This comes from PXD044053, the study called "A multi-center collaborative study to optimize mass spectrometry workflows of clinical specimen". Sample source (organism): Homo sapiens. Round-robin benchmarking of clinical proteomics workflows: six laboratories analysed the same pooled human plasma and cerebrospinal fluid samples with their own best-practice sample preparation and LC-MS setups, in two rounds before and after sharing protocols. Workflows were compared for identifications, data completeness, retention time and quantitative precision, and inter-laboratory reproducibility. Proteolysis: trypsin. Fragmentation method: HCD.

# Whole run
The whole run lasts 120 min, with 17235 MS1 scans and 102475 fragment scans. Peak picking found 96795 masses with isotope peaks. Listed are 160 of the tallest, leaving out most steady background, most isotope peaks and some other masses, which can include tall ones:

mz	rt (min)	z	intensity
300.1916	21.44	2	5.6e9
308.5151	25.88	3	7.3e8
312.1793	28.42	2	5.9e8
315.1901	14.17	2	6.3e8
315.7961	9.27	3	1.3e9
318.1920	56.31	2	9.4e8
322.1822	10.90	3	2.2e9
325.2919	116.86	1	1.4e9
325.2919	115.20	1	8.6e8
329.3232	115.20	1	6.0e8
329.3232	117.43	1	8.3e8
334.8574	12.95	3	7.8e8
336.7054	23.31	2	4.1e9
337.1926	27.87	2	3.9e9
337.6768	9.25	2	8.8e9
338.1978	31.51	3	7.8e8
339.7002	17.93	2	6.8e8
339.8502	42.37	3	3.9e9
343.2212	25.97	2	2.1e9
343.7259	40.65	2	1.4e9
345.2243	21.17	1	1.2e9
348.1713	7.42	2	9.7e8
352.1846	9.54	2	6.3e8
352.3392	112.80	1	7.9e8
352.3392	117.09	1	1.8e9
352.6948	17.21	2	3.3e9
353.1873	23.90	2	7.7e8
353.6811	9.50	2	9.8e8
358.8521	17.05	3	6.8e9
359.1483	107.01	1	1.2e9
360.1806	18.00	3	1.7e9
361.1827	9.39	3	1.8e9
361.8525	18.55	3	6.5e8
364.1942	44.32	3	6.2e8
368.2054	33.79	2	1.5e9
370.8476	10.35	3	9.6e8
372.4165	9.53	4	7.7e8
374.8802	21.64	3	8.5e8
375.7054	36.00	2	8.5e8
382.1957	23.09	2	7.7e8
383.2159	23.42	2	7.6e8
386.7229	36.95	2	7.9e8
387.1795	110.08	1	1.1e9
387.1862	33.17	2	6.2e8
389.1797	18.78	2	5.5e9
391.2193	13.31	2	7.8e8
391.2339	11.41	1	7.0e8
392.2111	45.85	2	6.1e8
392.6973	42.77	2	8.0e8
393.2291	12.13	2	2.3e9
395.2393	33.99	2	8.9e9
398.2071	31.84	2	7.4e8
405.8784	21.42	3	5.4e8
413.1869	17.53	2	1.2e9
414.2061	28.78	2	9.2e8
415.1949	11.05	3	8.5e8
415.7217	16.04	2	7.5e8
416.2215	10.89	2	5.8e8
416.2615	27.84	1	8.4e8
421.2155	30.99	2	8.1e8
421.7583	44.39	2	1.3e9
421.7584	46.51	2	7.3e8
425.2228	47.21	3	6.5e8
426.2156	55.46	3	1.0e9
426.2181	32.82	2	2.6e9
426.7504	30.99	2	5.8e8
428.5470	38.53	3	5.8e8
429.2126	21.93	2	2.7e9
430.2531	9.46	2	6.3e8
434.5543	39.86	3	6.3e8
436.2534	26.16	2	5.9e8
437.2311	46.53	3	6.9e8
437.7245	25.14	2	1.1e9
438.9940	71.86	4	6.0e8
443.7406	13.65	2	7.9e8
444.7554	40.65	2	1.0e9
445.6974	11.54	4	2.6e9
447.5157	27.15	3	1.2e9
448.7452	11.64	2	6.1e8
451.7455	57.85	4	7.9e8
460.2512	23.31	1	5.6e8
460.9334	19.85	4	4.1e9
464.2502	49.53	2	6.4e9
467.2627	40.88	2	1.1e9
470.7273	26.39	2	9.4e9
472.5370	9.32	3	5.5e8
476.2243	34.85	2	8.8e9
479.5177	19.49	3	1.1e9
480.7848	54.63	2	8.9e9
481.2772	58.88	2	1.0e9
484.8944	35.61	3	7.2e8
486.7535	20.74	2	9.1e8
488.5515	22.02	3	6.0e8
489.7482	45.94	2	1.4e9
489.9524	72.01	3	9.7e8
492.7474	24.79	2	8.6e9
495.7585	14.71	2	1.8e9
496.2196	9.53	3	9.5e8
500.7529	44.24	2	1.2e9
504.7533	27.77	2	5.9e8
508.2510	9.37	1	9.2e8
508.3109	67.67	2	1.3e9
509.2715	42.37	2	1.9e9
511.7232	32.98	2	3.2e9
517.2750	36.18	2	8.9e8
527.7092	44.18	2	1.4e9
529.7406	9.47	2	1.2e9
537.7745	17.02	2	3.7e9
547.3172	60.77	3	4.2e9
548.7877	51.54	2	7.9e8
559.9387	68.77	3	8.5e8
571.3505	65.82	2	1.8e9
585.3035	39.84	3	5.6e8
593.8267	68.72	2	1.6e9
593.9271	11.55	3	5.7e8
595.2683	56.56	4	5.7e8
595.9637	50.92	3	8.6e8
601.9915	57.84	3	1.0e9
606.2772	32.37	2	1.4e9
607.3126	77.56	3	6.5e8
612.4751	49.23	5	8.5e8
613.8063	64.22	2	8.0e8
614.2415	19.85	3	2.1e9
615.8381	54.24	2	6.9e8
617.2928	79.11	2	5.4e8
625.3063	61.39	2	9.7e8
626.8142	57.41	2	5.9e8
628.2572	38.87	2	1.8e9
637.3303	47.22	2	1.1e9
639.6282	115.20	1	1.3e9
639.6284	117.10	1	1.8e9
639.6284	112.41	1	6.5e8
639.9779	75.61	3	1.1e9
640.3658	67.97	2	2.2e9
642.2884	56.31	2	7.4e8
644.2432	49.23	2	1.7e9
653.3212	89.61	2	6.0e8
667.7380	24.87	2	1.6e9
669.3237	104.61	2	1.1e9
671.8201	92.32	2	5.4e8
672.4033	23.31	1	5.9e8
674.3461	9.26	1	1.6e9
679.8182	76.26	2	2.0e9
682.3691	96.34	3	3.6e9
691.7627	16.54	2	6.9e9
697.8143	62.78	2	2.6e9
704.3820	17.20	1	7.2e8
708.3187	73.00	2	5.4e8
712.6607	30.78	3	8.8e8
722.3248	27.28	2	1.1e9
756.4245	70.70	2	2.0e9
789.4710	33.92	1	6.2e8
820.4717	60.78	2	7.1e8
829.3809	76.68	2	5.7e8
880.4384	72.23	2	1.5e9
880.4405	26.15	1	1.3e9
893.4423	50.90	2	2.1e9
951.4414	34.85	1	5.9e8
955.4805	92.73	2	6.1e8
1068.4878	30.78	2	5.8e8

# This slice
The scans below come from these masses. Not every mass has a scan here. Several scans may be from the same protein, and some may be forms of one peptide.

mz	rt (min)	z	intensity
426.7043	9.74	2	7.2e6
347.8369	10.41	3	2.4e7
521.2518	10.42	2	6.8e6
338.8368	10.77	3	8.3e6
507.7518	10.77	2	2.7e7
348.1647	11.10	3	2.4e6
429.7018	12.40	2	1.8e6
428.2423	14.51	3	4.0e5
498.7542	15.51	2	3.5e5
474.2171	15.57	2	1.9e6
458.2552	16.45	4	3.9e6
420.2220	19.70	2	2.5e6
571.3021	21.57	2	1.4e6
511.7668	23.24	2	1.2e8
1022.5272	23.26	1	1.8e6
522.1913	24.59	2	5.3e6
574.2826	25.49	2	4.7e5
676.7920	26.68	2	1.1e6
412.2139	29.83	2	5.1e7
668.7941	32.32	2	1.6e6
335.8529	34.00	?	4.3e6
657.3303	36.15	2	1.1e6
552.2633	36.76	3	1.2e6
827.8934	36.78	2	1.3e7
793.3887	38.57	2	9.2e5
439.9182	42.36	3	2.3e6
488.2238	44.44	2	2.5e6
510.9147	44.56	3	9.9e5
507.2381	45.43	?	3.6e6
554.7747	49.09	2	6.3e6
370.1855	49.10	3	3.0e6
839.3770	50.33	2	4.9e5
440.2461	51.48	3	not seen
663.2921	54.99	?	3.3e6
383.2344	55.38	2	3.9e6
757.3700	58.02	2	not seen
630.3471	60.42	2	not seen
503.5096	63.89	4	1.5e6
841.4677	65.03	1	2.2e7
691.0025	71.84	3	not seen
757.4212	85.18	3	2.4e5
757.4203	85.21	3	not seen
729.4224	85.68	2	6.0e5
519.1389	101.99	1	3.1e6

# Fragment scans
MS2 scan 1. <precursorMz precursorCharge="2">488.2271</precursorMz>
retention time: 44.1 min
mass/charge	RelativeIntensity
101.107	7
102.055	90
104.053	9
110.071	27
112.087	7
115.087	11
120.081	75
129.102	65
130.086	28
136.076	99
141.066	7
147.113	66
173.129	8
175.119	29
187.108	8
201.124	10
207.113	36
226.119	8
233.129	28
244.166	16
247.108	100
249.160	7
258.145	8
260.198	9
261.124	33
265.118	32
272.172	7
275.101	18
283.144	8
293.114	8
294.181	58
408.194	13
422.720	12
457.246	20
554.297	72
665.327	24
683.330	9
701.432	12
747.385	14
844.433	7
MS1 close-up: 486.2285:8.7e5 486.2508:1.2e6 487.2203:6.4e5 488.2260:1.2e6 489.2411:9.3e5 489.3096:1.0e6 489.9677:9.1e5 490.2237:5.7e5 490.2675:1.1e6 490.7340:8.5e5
Peaks accounted for:
y1 +K 147.11
y2 +F 294.18
y3 +Y 457.25
y4 +P 554.30
b2 +EY 293.11
y1-H2O 129.10
y1-NH3 130.09
y5-H2O 665.33
b2-H2O 275.10
a1 102.06
a2 265.12
internal PY-CO 233.13
internal PY 261.12
internal PYF 408.19
immonium K 101.11
immonium F 120.08
immonium Y 136.08
Hits:
1. EYEPYFK | near certain
Source protein: Coagulation factor V (F5, P12259)

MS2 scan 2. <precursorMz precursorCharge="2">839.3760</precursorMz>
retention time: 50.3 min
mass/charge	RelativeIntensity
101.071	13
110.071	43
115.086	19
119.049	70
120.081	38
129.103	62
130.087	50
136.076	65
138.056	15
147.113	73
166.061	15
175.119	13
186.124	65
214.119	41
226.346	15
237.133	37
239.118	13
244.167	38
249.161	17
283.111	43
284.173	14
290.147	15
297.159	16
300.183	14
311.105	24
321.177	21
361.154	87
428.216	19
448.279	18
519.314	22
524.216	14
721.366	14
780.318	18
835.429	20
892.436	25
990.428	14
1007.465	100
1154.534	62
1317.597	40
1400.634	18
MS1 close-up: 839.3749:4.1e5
Peaks accounted for:
y1 +K 147.11
y4 +STI 448.28
y5 +A 519.31
y7 +SD 721.37
y9 +GN 892.44
y10 +N(+0.98) 1007.47
y11 +F 1154.53
y12 +Y 1317.60
b2 +NV 214.12
b3 +M(+15.99) 361.15
b4 +Y 524.22
y1-H2O 129.10
y1-NH3 130.09
y10-NH3 990.43
y13-CH4SO 1400.63
b3-CH4SO 297.16
a2 186.12
internal M(+15.99)Y-CO 283.11
internal M(+15.99)Y 311.11
immonium F 120.08
immonium Y 136.08
Hits:
1. NVM(+15.99)YFN(+0.98)GNSDASTIK | near certain
Source protein: Coagulation factor V (F5, P12259)

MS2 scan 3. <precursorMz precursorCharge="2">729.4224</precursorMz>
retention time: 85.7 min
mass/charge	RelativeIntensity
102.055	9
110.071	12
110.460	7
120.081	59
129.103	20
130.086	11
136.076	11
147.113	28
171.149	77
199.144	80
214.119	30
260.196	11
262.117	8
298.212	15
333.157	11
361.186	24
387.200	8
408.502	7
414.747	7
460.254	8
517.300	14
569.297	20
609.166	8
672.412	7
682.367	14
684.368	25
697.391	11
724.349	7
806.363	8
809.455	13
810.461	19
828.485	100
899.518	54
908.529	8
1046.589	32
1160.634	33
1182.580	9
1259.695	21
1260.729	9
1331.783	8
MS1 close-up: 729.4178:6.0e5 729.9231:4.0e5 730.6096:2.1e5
Peaks accounted for:
y1 +K 147.11
y2 +I 260.20
y4 +QE 517.30
y7 +PTI 828.49
y7^2 414.75
y8 +A 899.52
y9 +F 1046.59
y10 +N 1160.63
y11 +V 1259.70
b2 +VV 199.14
b3 +V 298.21
y1-H2O 129.10
y1-NH3 130.09
b8-H2O 810.46
a2 171.15
internal VN 214.12
internal NF 262.12
internal NFA 333.16
internal VNF 361.19
internal VVNF 460.25
internal PTIQE 569.30
immonium E 102.06
immonium F 120.08
Hits:
1. VVVNFAPTIQEIK | near certain
Source protein: Neuronal growth regulator 1 (NEGR1, Q7Z3B1)

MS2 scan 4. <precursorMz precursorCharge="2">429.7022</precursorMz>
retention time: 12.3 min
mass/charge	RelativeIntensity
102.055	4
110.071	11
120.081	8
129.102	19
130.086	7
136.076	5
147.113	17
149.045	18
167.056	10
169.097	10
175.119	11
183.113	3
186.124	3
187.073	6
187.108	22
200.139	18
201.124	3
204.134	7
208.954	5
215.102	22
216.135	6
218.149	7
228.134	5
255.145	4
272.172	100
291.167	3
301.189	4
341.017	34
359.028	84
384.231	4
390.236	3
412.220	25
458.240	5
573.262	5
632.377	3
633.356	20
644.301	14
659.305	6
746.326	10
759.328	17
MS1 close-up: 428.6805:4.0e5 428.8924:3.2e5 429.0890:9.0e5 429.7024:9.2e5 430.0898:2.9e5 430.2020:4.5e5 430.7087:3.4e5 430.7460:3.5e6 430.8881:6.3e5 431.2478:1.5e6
Peaks accounted for:
y1 +R 175.12
y2 +P 272.17
y4 +AD 458.24
y5 +D 573.26
y6 +A 644.30
y7 +D 759.33
b2 +VD 215.10
y2-NH3 255.15
a2 187.11
Hits:
1. VDADADPR | near certain
Source protein: Monocyte differentiation antigen CD14 (CD14, P08571)

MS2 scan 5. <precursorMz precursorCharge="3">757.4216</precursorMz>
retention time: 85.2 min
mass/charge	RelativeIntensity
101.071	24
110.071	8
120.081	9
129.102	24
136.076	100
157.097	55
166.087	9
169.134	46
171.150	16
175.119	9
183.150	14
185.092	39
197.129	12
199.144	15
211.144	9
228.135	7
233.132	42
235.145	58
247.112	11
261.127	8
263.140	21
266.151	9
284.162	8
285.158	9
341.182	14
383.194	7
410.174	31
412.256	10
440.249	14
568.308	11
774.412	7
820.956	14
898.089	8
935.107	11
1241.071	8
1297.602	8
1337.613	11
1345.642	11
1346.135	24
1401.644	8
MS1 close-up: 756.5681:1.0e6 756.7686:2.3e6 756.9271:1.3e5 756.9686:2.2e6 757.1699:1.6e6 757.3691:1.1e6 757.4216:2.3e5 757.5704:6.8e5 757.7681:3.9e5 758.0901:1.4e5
Peaks accounted for:
y1 +R 175.12
y8 774.41
b2 +VV 199.14
b4 +VN 412.26
b15^2 820.96
a2 171.15
immonium Q 101.07
immonium F 120.08
Hits:
1. VVVNFAPTIQEIK(+57.02)SGTVTPGR | long shot
Source protein: Neuronal growth regulator 1 (NEGR1, Q7Z3B1), if the peptide is right

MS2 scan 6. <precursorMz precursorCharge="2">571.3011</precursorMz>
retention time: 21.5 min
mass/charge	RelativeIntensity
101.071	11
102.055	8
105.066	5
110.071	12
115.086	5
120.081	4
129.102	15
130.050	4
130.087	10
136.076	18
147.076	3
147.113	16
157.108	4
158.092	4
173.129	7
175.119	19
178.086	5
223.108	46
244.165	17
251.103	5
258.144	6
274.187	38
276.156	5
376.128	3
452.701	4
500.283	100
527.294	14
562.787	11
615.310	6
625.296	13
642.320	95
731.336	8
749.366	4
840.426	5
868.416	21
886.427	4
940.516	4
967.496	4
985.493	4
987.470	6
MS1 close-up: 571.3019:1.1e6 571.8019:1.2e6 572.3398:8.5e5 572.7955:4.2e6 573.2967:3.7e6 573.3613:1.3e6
Peaks accounted for:
y1 +R 175.12
y2 +V 274.19
y4 +PE 500.28
y5 +D 615.31
y9 985.49
b5 527.29
b6 +D 642.32
b8 +PE 868.42
y1-H2O 157.11
y1-NH3 158.09
b6-NH3 625.30
a8 840.43
parent-NH3^2 562.79
immonium E 102.06
Hits:
1. RLAADDPEVR | near certain
Source protein: Ephrin-A1 (EFNA1, P20827)

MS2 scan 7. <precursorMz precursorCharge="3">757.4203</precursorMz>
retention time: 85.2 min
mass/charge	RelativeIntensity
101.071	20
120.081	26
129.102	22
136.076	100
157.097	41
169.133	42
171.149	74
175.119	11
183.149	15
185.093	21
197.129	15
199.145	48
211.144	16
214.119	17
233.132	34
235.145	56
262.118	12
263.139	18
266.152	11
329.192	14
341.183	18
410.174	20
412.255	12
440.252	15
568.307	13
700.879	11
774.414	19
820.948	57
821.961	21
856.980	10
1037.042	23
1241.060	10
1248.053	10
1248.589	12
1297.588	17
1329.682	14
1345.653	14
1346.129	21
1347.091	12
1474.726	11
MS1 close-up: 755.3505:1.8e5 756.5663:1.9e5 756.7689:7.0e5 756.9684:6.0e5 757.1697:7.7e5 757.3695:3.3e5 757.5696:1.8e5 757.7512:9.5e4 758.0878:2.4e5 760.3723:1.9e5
Peaks accounted for:
y1 +R 175.12
y3 +PG 329.19
y8 774.41
b2 +VV 199.15
b4 +VN 412.26
b15^2 820.95
a2 171.15
internal PTIQ 440.25
immonium Q 101.07
immonium F 120.08
Hits:
1. VVVNFAPTIQEIK(+57.02)SGTVTPGR | long shot
Source protein: Neuronal growth regulator 1 (NEGR1, Q7Z3B1), if the peptide is right

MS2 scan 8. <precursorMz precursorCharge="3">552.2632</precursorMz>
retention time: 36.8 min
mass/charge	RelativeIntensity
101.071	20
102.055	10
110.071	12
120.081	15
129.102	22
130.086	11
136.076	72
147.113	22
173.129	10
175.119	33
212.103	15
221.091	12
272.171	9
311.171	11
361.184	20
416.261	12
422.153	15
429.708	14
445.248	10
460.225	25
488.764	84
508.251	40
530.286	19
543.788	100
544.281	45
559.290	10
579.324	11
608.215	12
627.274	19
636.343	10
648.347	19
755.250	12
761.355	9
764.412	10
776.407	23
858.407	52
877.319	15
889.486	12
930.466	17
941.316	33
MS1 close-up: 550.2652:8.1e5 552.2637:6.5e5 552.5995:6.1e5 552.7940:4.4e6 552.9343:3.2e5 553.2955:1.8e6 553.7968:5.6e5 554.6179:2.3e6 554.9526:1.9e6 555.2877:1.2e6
Peaks accounted for:
y1 +R 175.12
y6 460.23
y7 +V 559.29
y9 +SD 761.36
y10 +P 858.41
y10^2 429.71
b7 627.27
Hits:
1. TDGAAPNVAPSDVGGGGGR | very likely
Source protein: Contactin-1 (CNTN1, Q12860)

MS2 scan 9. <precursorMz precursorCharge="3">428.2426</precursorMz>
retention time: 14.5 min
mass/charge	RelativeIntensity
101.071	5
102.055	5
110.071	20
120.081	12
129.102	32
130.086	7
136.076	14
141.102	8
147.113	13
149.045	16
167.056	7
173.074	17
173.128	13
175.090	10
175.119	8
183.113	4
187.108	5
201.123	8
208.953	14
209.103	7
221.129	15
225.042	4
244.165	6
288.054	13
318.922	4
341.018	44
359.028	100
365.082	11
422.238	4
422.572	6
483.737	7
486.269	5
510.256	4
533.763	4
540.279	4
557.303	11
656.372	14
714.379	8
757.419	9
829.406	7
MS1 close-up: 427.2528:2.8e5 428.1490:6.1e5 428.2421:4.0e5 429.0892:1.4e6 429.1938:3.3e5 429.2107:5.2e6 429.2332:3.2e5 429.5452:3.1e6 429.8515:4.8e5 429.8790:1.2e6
Peaks accounted for:
y1 +K 147.11
b4 486.27
b6 +ID 714.38
y1-H2O 129.10
y1-NH3 130.09
parent-H2O^3 422.24
parent-NH3^3 422.57
immonium E 102.06
immonium H 110.07
Hits:
1. LRSEIDHVK(+58.01)K | toss-up
Source protein: Keratin, type II cytoskeletal 6A (KRT6A, P02538) (or a close relative), if the peptide is right

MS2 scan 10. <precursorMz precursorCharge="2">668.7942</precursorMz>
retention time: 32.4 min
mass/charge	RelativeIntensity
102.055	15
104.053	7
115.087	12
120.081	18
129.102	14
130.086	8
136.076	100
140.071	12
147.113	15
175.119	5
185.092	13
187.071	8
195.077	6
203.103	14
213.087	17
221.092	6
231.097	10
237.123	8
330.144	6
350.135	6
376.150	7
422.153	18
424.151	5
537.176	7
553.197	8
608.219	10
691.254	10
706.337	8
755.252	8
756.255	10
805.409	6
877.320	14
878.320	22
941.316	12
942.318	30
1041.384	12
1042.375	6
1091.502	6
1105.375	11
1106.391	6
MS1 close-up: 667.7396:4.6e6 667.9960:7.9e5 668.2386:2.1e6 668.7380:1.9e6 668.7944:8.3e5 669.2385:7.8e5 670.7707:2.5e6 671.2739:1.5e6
Peaks accounted for:
y1 +R 175.12
y6 706.34
y7 +V 805.41
y10 +NGD 1091.50
immonium M 104.05
Hits:
1. MNNGDVDLTSDR | very likely
Source protein: Contactin-1 (CNTN1, Q12860)

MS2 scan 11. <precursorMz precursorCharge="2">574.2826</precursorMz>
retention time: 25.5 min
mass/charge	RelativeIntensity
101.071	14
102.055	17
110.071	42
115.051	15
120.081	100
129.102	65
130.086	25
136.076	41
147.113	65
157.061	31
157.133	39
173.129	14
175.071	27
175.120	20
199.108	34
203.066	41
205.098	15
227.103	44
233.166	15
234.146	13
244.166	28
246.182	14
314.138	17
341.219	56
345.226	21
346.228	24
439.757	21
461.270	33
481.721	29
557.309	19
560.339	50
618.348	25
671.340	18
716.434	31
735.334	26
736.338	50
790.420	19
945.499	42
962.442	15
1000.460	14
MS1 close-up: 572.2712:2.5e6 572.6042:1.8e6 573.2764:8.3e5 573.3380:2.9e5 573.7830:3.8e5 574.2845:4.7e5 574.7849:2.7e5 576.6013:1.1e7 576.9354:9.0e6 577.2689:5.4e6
Peaks accounted for:
y1 +K 147.11
y2 +V 246.18
y4 +SQ 461.27
y5 +V 560.34
y7 +GV 716.43
y10 +GGD 945.50
b2 +SD 203.07
y1-H2O 129.10
y1-NH3 130.09
a2 175.07
immonium Q 101.07
Hits:
1. SDGGDGVVSQVK | near certain
Source protein: Contactin-1 (CNTN1, Q12860)

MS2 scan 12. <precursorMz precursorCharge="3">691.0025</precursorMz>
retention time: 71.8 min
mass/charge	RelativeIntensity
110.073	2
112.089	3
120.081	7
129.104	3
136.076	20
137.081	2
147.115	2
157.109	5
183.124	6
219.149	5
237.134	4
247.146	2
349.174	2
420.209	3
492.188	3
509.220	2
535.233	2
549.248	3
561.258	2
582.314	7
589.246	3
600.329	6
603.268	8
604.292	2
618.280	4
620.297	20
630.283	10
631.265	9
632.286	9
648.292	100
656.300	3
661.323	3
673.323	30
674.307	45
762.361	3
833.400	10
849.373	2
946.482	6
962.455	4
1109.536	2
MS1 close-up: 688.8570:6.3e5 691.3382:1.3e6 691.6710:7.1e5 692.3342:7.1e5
Peaks accounted for:
y1 +K 147.12
y3 +SD 349.17
y4 +A 420.21
y5 +E 549.25
y7 +NV 762.36
y8 +A 833.40
y9 +I 946.48
y10 +Y 1109.54
b2 +FV 247.15
b8 849.37
b9 +L 962.46
a2 219.15
immonium F 120.08
immonium Y 136.08
immonium Y M+1 137.08
Hits:
1. FVSQTN(+0.98)GNLYIANVEASDK | likely
2. FVSQTNGN(+0.98)LYIANVEASDK | long shot
3. FVSQ(+0.98)TNGNLYIANVEASDK | long shot
Source protein: Contactin-1 (CNTN1, Q12860)

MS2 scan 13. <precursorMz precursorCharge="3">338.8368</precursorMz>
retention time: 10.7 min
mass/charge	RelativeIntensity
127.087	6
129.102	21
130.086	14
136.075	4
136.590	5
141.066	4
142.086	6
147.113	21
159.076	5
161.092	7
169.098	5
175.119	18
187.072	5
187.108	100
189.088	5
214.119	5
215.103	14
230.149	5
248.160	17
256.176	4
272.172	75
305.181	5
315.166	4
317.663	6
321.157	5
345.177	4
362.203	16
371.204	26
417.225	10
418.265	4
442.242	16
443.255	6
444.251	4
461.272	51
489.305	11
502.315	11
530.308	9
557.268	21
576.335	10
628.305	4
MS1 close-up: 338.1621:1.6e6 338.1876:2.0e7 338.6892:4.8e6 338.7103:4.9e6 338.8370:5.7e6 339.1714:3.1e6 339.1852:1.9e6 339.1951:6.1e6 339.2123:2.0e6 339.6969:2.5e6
Compared with scan 4, this peptide measures about 156.10 Da heavier. The peaks in common include scan 4's y1 and y2. Shifted by that mass: that scan's b2 to 371.20 (b3 here).
Peaks accounted for:
y1 +R 175.12
y2 +P 272.17
y2^2 136.59
b2 +RV 256.18
b3 +D 371.20
b4 +A 442.24
b5 +D 557.27
b6 +A 628.31
Hits:
1. RVDADADPR | near certain
Source protein: Monocyte differentiation antigen CD14 (CD14, P08571)

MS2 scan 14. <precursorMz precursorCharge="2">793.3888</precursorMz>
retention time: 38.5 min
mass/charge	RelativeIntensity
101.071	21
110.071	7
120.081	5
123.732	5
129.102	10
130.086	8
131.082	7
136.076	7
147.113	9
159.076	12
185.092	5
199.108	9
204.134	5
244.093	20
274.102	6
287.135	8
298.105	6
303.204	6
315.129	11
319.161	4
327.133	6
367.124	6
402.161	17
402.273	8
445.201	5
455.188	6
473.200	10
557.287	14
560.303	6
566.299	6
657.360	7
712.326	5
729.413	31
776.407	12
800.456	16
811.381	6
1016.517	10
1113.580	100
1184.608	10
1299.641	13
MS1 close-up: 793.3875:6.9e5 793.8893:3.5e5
Peaks accounted for:
y1 +K 147.11
y3 +GV 303.20
y4 +V 402.27
y7 +PTE 729.41
y8 +A 800.46
y10 +SE 1016.52
y11 +P 1113.58
y11^2 557.29
y12 +A 1184.61
y13 +D 1299.64
b2 +SA 159.08
b3 +Q 287.14
b4 +D 402.16
b5 +A 473.20
y1-H2O 129.10
y1-NH3 130.09
b5-H2O 455.19
a2 131.08
a5 445.20
internal PS 185.09
internal PT 199.11
internal QD 244.09
internal AQD 315.13
immonium Q 101.07
Hits:
1. SAQDAPSEAPTEVGVK | near certain
Source protein: Contactin-1 (CNTN1, Q12860)

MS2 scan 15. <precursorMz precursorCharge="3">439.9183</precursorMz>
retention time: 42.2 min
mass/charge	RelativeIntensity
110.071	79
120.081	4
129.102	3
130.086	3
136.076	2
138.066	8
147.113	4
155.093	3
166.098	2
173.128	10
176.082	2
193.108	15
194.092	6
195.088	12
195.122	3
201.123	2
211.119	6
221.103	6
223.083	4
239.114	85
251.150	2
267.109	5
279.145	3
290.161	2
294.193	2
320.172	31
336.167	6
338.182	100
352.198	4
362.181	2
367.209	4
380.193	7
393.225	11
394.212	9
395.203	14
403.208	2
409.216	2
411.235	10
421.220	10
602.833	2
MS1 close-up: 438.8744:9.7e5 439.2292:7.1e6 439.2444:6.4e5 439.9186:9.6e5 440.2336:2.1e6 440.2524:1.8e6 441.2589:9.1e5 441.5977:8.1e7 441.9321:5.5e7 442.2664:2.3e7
Peaks accounted for:
y1 +K 147.11
y10^2 602.83
y1-H2O 129.10
y1-NH3 130.09
y7-H2O^2 403.21
immonium Y 136.08
Hits:
1. LPVK(+57.02)SEYPSIK | long shot
Source protein: NPC intracellular cholesterol transporter 2 (NPC2, P61916), if the peptide is right

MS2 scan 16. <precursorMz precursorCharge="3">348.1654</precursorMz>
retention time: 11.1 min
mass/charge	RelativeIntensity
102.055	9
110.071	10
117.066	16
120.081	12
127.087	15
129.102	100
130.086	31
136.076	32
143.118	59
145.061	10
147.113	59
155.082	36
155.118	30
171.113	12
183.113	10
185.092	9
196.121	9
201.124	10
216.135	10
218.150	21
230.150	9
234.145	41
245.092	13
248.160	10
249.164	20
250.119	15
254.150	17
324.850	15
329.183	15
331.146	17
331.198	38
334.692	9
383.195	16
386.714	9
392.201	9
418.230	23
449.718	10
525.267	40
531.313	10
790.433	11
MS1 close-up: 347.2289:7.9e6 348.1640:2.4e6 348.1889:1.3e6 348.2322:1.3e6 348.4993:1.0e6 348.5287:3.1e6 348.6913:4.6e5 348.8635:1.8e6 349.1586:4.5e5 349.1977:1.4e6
Peaks accounted for:
y1 +K 147.11
y2 +S 234.15
y5 +SPI 531.31
y6^2 +H 334.69
y7^2 +N(+0.98) 392.20
y8^2 +D 449.72
b2 +GS 145.06
y1-H2O 129.10
y1-NH3 130.09
y2-H2O 216.14
y7-H2O^2 383.20
a2 117.07
immonium H 110.07
Hits:
1. GSDN(+0.98)HSPISK | near certain
Source protein: Contactin-1 (CNTN1, Q12860)

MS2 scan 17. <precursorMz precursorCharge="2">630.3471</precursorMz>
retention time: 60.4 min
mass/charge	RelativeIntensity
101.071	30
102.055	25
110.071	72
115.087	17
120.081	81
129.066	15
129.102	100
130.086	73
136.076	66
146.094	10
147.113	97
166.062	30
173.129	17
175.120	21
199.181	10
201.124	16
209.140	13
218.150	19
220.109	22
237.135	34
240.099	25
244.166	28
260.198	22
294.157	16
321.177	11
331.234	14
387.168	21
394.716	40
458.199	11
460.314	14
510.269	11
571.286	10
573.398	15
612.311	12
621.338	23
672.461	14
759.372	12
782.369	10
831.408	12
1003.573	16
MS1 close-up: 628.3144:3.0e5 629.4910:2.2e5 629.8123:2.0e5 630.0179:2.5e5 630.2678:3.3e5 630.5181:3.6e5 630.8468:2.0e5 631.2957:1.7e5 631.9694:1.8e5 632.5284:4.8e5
Peaks accounted for:
y1 +K 147.11
y2 +I 260.20
y4 +TV 460.31
y5 +L 573.40
y6 +V 672.46
y9 +SDE 1003.57
y1-H2O 129.10
y1-NH3 130.09
b2-NH3 240.10
b7-H2O 782.37
a1 101.07
parent-H2O^2 621.34
immonium E 102.06
Hits:
1. QQSDEVLTVIK | near certain
Source protein: Spondin-1 (SPON1, Q9HCB6)

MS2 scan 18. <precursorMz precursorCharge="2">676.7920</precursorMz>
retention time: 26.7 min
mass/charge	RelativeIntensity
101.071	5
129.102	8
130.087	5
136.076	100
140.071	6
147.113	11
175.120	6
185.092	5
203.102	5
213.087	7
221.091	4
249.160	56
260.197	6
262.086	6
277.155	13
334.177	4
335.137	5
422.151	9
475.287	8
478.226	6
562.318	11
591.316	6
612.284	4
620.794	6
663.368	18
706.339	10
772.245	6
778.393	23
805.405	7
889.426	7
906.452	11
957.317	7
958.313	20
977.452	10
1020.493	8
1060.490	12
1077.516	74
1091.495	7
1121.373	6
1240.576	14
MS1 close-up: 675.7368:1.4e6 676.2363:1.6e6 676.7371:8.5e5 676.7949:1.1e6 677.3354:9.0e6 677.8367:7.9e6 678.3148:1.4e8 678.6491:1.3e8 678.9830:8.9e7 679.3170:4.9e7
Compared with scan 10, this peptide measures about 16.00 Da heavier. Shared peaks include that scan's y1, y6, y7 and y10.
Peaks accounted for:
y1 +R 175.12
y4 +TSD 478.23
y5 +L 591.32
y6 +D 706.34
y7 +V 805.41
y9 +GD 977.45
y10 +N 1091.50
b2 +M(+15.99)N 262.09
Hits:
1. M(+15.99)NNGDVDLTSDR | very likely
Source protein: Contactin-1 (CNTN1, Q12860)
Apparently also in the isolation window: IYGNQDTSSQLK, charge 2, m/z 677.34; its peaks: y1 147.11, y2 260.20, b2 277.16, b3 334.18, y4 475.29, y5 562.32, y6 663.37, y7 778.39, y8 906.45, y9 1020.49, y10 1077.52, y11 1240.58

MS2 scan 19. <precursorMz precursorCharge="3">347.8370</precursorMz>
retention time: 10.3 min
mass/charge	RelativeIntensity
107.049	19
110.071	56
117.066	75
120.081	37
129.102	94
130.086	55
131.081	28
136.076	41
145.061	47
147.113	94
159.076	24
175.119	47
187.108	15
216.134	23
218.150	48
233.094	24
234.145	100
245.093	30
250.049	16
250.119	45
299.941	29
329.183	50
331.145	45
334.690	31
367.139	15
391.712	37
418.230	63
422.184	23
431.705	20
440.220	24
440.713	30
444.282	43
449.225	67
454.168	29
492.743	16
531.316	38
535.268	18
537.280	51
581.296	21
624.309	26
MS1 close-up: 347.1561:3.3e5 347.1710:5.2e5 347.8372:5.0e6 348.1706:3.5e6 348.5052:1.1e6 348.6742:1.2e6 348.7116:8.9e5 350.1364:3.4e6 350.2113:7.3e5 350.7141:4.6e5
Relative to scan 16, this peptide measures about 0.99 Da lighter. Shared peaks include that scan's b2, y1, y2, y5 and y6^2. Shifted by that mass, divided by the ion's charge: scan 16's y7^2 to 391.71, y8^2 to 449.23.
Peaks accounted for:
y1 +K 147.11
y2 +S 234.15
y4 +PI 444.28
y5 +S 531.32
y6^2 +H 334.69
y7^2 +N 391.71
y8^2 +D 449.23
y9^2 +S 492.74
b2 +GS 145.06
y1-H2O 129.10
y1-NH3 130.09
y2-H2O 216.13
y8-H2O^2 440.22
y8-NH3^2 440.71
a2 117.07
internal DNH 367.14
internal SDNH 454.17
immonium H 110.07
Hits:
1. GSDNHSPISK | near certain
Source protein: Contactin-1 (CNTN1, Q12860)

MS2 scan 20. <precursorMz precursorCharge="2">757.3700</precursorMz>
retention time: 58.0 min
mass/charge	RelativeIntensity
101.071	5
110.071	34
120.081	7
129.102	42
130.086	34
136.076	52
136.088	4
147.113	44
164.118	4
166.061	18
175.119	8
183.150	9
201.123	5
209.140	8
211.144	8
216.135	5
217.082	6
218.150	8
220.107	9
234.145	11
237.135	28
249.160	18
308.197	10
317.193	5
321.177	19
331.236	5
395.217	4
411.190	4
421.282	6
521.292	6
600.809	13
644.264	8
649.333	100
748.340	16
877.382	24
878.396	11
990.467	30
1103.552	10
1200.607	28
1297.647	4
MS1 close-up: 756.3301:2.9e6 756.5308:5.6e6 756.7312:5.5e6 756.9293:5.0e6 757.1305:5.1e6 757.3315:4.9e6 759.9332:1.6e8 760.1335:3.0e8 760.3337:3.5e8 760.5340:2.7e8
Peaks accounted for:
y1 +R 175.12
y3 +AA 317.19
y7 748.34
y8 +E 877.38
y9 +I 990.47
y10 +I 1103.55
y11 +P 1200.61
y11^2 600.81
y12 +P 1297.65
y12^2 649.33
b2 +TD 217.08
b4 +PP 411.19
internal PPI 308.20
internal PPII 421.28
Hits:
1. TDPPIIEGNMEAAR | near certain
Source protein: Contactin-1 (CNTN1, Q12860)

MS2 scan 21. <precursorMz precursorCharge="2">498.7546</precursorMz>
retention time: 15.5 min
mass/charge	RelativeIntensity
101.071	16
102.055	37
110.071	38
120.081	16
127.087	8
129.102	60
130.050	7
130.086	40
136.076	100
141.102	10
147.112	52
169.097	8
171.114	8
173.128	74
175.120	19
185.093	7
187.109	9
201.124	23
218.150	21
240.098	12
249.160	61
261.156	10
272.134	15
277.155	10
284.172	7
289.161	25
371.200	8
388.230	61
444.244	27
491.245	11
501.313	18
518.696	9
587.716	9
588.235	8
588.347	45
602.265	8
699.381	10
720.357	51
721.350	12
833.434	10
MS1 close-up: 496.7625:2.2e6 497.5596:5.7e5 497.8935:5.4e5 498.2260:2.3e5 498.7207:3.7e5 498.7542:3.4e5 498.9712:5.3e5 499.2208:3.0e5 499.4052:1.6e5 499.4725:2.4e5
Peaks accounted for:
y1 +K 147.11
y2 +N 261.16
y4 +ET 491.25
y6 +TQ 720.36
y7 +L 833.43
b2 +YL 277.16
y1-H2O 129.10
y1-NH3 130.09
a2 249.16
immonium Q 101.07
immonium E 102.06
immonium Y 136.08
Hits:
1. YLTQETNK | near certain
Source protein: Parathyroid hormone-related protein (PTHLH, P12272)

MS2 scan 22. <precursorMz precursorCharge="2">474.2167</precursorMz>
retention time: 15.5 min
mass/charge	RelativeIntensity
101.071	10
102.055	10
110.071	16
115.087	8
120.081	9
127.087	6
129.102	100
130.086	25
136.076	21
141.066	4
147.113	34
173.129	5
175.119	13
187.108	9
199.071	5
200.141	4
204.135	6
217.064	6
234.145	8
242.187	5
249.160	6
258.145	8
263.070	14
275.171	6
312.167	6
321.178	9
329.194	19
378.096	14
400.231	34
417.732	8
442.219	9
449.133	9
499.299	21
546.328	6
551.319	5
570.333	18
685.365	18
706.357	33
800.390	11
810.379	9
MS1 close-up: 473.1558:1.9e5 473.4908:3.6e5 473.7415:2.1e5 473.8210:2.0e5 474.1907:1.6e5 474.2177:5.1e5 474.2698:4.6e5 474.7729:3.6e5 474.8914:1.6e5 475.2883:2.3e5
Peaks accounted for:
y1 +R 175.12
y3 +PG 329.19
y4 +A 400.23
y5 +V 499.30
y6 +A 570.33
y7 +D 685.37
y8 +D 800.39
b2 +M(+15.99)D 263.07
b3 +D 378.10
b4 +A 449.13
y3-NH3 312.17
b2-CH4SO 199.07
parent-CH4SO^2 442.22
Hits:
1. M(+15.99)DDAVAPGR | near certain
Source protein: Coagulation factor V (F5, P12259)

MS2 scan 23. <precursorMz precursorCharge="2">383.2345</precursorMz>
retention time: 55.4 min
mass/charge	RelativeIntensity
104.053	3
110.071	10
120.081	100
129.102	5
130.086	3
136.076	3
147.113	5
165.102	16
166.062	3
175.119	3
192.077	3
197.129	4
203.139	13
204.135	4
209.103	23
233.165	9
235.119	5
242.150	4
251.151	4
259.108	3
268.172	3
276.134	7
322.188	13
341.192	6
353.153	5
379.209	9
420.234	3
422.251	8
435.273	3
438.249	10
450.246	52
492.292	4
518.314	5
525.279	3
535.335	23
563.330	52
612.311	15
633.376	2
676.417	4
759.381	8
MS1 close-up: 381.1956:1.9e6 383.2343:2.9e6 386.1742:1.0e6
Peaks accounted for:
y2 +LA 203.14
b2 +AH 209.10
b3 +L 322.19
b4 +G 379.21
b5 +A 450.25
b6 +L 563.33
b7 +L 676.42
a5 422.25
a6 535.34
internal LGA 242.15
immonium H 110.07
Hits:
1. AHLGALLA | near certain
Source protein: Cholecystokinin (CCK, P06307)

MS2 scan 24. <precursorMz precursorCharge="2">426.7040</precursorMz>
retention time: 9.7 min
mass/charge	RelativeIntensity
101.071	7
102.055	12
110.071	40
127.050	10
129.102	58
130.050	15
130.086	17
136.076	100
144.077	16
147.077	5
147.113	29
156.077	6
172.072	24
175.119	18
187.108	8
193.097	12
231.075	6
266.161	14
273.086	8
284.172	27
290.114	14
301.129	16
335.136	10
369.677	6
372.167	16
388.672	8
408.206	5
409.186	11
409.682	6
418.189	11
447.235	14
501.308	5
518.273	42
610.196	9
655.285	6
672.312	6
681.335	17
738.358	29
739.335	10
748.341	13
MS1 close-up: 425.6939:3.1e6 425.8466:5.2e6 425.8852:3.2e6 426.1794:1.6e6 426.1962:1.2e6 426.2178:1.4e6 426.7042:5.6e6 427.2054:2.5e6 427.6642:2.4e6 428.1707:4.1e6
Peaks accounted for:
y1 +K 147.11
y2 +H 284.17
y3 +Y 447.24
y4 +A 518.27
y5 +Y 681.34
y6 +G 738.36
b2 +NG 172.07
b3 +Y 335.14
y1-H2O 129.10
y1-NH3 130.09
y2-H2O 266.16
a2 144.08
parent-NH3^2 418.19
internal YH 301.13
internal AYH 372.17
immonium H 110.07
immonium Y 136.08
Hits:
1. NGYAYHK | near certain
Source protein: Contactin-1 (CNTN1, Q12860)

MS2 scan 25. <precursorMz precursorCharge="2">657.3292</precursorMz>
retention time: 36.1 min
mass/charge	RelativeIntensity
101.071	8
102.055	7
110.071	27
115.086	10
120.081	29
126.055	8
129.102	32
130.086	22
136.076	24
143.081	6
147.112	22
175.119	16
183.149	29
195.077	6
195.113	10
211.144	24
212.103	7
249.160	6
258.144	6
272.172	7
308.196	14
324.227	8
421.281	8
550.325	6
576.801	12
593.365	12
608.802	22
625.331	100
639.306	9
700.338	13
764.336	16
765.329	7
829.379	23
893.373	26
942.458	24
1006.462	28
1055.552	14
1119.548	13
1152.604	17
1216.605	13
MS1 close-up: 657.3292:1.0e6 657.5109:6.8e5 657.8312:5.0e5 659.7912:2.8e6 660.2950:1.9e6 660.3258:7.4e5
Peaks accounted for:
y1 +R 175.12
y7 764.34
y8 +E 893.37
y9 +I 1006.46
y10 +I 1119.55
y11 +P 1216.61
y11^2 608.80
b2 +PP 195.11
b3 +I 308.20
b4 +I 421.28
b5 +E 550.33
y7-CH4SO 700.34
y8-CH4SO 829.38
y9-CH4SO 942.46
y10-CH4SO 1055.55
y11-CH4SO 1152.60
y11-CH4SO^2 576.80
parent-CH4SO^2 625.33
internal PII 324.23
immonium E 102.06
Hits:
1. PPIIEGNM(+15.99)EAAR | near certain
Source protein: Contactin-1 (CNTN1, Q12860)

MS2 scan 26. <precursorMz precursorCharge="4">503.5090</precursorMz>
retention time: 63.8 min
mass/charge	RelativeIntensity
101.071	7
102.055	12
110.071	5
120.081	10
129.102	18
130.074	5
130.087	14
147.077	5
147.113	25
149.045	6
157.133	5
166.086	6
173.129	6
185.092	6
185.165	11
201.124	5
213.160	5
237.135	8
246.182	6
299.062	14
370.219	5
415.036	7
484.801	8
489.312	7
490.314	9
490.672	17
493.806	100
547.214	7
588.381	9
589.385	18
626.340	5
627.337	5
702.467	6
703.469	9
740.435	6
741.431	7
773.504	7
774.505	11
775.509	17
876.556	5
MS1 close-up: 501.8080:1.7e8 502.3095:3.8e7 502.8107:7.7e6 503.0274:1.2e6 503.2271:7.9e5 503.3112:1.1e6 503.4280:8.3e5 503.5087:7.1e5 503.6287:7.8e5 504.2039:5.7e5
Peaks accounted for:
y1 +K 147.11
b2 +VL 213.16
y1-H2O 129.10
y1-NH3 130.09
a2 185.17
immonium E 102.06
immonium H 110.07
Hits:
1. VLSSSEISVHW(+31.99)EHVLEK | long shot
Source protein: Contactin-1 (CNTN1, Q12860), if the peptide is right

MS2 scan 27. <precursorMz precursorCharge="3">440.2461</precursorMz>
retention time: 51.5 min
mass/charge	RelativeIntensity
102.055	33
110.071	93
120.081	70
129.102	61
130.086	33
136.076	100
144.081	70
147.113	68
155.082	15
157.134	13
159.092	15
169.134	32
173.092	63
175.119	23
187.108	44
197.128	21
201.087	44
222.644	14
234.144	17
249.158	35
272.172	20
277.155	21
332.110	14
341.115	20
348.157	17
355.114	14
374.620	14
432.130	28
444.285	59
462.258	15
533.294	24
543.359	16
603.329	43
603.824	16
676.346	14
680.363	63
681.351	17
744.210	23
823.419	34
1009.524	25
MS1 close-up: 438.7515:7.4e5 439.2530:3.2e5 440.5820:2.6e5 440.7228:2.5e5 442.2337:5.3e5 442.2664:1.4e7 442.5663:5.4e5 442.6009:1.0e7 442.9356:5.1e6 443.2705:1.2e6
Peaks accounted for:
y1 +K 147.11
y4 +PSI 444.29
y4^2 222.64
y7 +SEY 823.42
y8 +K(+58.01) 1009.52
y10^2 +PV 603.33
y1-H2O 129.10
y1-NH3 130.09
internal YPS 348.16
immonium E 102.06
immonium Y 136.08
Hits:
1. LPVK(+58.01)SEYPSIK | likely
Source protein: NPC intracellular cholesterol transporter 2 (NPC2, P61916), if the peptide is right

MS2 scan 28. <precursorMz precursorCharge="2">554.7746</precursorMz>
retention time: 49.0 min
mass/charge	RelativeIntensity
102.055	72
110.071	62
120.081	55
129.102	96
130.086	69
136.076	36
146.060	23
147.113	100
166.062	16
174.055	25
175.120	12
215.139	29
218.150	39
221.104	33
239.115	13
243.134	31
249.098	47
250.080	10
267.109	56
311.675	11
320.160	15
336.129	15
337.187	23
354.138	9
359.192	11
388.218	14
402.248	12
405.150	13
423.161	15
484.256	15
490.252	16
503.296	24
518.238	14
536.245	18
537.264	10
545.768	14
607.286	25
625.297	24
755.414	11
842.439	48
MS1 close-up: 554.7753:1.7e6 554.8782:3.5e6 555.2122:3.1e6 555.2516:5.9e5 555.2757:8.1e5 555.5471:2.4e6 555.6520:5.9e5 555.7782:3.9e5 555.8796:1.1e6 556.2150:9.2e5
Peaks accounted for:
y1 +K 147.11
y2 +W(+3.99) 337.19
y3 +F 484.26
y6 +SLA 755.41
y7 +S 842.44
y8^2 +H 490.25
b2 +EH 267.11
b3 +S 354.14
b6 +SLA 625.30
y1-H2O 129.10
y1-NH3 130.09
y2-NH3 320.16
b2-H2O 249.10
b3-H2O 336.13
b4-H2O 423.16
b5-H2O 536.25
b6-H2O 607.29
a1 102.06
a2 239.12
parent-H2O^2 545.77
internal SSLA 359.19
immonium H 110.07
immonium F 120.08
Hits:
1. EHSSLAFW(+3.99)K | very likely
Source protein: Beta-2-glycoprotein 1 (APOH, P02749)

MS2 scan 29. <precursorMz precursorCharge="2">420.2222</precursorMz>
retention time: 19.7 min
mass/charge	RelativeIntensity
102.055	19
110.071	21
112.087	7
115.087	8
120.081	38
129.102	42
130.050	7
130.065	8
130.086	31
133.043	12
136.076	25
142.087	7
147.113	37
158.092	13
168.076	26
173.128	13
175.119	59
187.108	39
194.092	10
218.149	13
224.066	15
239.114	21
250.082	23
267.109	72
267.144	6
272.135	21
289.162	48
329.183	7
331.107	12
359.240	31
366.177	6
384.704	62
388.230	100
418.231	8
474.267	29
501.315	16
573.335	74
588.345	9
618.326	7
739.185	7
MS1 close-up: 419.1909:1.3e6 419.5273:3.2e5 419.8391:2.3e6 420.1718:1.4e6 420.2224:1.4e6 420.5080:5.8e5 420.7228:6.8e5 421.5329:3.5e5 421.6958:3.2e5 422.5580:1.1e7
Peaks accounted for:
y1 +R 175.12
y3 +AL 359.24
y4 +D 474.27
y5 +V 573.34
b2 +EH 267.11
b3 +V 366.18
y1-NH3 158.09
a1 102.06
a2 239.11
immonium H 110.07
immonium R-NH3 112.09
Hits:
1. EHVDALR | very likely
Source protein: Zinc finger C4H2 domain-containing protein (ZC4H2, Q9NQZ6)

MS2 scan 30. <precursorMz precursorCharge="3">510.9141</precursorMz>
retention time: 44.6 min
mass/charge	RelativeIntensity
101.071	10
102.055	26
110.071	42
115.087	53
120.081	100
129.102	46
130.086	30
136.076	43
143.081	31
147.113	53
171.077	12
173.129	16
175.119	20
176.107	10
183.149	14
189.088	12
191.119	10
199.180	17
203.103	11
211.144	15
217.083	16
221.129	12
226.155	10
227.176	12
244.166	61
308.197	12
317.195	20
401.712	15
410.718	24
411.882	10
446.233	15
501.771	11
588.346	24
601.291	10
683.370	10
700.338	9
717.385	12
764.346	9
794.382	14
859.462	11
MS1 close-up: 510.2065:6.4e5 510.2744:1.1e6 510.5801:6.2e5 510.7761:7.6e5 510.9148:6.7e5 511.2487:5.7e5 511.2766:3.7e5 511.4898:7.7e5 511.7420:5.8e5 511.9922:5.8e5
Peaks accounted for:
y1 +R 175.12
y3 +AA 317.20
y4 +E 446.23
y7 +GNM(+15.99) 764.35
b2 +TD 217.08
y7-CH4SO 700.34
a2 189.09
immonium E 102.06
Hits:
1. TDPPIIEGNM(+15.99)EAAR at M+1 | likely
Source protein: Contactin-1 (CNTN1, Q12860), if the peptide is right

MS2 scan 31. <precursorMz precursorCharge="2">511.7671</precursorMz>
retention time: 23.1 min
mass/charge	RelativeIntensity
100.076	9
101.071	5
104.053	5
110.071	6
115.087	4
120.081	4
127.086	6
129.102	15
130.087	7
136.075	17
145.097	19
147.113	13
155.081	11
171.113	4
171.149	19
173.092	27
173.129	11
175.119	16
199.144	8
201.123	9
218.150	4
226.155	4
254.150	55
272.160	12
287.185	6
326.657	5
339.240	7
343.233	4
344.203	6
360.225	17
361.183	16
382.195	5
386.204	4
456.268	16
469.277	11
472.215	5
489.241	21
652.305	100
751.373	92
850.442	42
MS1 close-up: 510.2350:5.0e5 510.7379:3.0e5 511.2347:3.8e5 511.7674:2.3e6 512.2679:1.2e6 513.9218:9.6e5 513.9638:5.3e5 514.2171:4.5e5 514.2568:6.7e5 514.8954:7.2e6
Peaks accounted for:
y1 +R 175.12
y3 +GE 361.18
y4 +Q 489.24
y5 +Y 652.31
y5^2 326.66
y6 +V 751.37
y7 +V 850.44
b2 +AT 173.09
b3 +V 272.16
y4-NH3 472.22
b2-H2O 155.08
b3-H2O 254.15
a2 145.10
internal VV-CO 171.15
internal TV-CO 173.13
internal VV 199.14
internal TV 201.12
immonium Q 101.07
immonium Y 136.08
Hits:
1. ATVVYQGER | near certain
Source protein: Beta-2-glycoprotein 1 (APOH, P02749)

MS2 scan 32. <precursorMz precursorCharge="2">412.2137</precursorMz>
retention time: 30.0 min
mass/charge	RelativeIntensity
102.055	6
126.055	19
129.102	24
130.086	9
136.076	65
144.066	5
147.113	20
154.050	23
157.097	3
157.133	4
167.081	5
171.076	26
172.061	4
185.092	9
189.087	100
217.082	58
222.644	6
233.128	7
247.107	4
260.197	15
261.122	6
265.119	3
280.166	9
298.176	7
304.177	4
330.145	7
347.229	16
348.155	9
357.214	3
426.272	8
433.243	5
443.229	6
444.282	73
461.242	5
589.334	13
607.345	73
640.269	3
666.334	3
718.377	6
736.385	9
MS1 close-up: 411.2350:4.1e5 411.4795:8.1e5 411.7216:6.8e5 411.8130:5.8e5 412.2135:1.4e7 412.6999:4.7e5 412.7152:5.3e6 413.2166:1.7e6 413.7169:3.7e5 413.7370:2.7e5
Peaks accounted for:
y1 +K 147.11
y2 +I 260.20
y3 +S 347.23
y4 +P 444.28
y4^2 222.64
y5 +Y 607.35
y5^2 304.18
y6 +E 736.39
b2 +SE 217.08
y1-H2O 129.10
y1-NH3 130.09
y4-H2O 426.27
y5-H2O 589.33
y6-H2O 718.38
a2 189.09
internal PS-CO 157.10
internal PS-H2O 167.08
internal PS 185.09
internal YP-CO 233.13
internal YP 261.12
internal PSI-H2O 280.17
internal PSI 298.18
internal YPS-H2O 330.15
internal YPS 348.16
internal YPSI 461.24
immonium E 102.06
immonium Y 136.08
Hits:
1. SEYPSIK | near certain
Source protein: NPC intracellular cholesterol transporter 2 (NPC2, P61916)

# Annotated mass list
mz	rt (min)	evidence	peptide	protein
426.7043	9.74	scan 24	NGYAYHK	CNTN1
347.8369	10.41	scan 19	GSDNHSPISK	CNTN1
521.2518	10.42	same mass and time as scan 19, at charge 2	GSDNHSPISK	CNTN1
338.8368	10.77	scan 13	RVDADADPR	CD14
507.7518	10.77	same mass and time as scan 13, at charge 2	RVDADADPR	CD14
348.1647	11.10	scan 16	GSDN(+0.98)HSPISK	CNTN1
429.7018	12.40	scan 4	VDADADPR	CD14
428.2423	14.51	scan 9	LRSEIDHVK(+58.01)K (only a guess)	KRT6A (or a close relative), if the peptide is right
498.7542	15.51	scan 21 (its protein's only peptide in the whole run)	YLTQETNK	PTHLH (rests on one peptide)
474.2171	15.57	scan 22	M(+15.99)DDAVAPGR	F5
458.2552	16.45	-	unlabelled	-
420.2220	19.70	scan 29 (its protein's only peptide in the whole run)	EHVDALR	ZC4H2 (rests on one peptide)
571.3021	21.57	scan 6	RLAADDPEVR	EFNA1
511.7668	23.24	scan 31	ATVVYQGER	APOH
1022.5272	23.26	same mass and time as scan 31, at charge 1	ATVVYQGER	APOH
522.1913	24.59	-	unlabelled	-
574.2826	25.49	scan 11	SDGGDGVVSQVK	CNTN1
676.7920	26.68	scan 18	M(+15.99)NNGDVDLTSDR	CNTN1
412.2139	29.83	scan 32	SEYPSIK	NPC2
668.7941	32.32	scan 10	MNNGDVDLTSDR	CNTN1
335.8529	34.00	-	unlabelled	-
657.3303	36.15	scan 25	PPIIEGNM(+15.99)EAAR	CNTN1
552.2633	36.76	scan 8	TDGAAPNVAPSDVGGGGGR	CNTN1
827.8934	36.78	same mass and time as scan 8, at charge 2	TDGAAPNVAPSDVGGGGGR	CNTN1
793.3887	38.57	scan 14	SAQDAPSEAPTEVGVK	CNTN1
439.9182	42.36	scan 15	LPVK(+57.02)SEYPSIK (only a guess)	NPC2, if the peptide is right
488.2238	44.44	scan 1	EYEPYFK	F5
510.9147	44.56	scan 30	TDPPIIEGNM(+15.99)EAAR at M+1 (uncertain)	CNTN1, if the peptide is right
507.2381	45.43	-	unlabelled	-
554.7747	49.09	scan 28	EHSSLAFW(+3.99)K	APOH
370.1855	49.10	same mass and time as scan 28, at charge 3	EHSSLAFW(+3.99)K	APOH
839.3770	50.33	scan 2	NVM(+15.99)YFN(+0.98)GNSDASTIK	F5
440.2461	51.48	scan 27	LPVK(+58.01)SEYPSIK (uncertain)	NPC2, if the peptide is right
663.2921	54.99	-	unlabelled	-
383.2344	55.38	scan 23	AHLGALLA	CCK
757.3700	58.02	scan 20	TDPPIIEGNMEAAR	CNTN1
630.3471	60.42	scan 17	QQSDEVLTVIK	SPON1
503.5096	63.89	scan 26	VLSSSEISVHW(+31.99)EHVLEK (only a guess)	CNTN1, if the peptide is right
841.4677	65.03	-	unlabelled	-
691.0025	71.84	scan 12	FVSQTN(+0.98)GNLYIANVEASDK (site uncertain)	CNTN1
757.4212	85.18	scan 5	VVVNFAPTIQEIK(+57.02)SGTVTPGR (only a guess)	NEGR1, if the peptide is right
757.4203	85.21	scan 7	VVVNFAPTIQEIK(+57.02)SGTVTPGR (only a guess)	NEGR1, if the peptide is right
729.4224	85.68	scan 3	VVVNFAPTIQEIK	NEGR1
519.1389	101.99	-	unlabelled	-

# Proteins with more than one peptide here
- Scans 1, 2 and 22: 3 peptides of Coagulation factor V (F5, P12259). These scans cover residues 68-74, 138-146 and 2014-2028 of its 2224 residues.
- Scans 4 and 13: 2 peptides of Monocyte differentiation antigen CD14 (CD14, P08571). These scans cover residues 72-80 of its 375 residues.
- Scans 8, 10, 11, 12, 14, 16, 18, 19, 20, 24 and 25: 9 peptides of Contactin-1 (CNTN1, Q12860). These scans cover residues 79-90, 188-206, 367-373, 627-636, 654-667, 701-719, 803-818 and 980-991 of its 1018 residues. Scans 26 and 30 may belong here too.
- Scans 28 and 31: 2 peptides of Beta-2-glycoprotein 1 (APOH, P02749). These scans cover residues 271-279 and 328-336 of its 345 residues.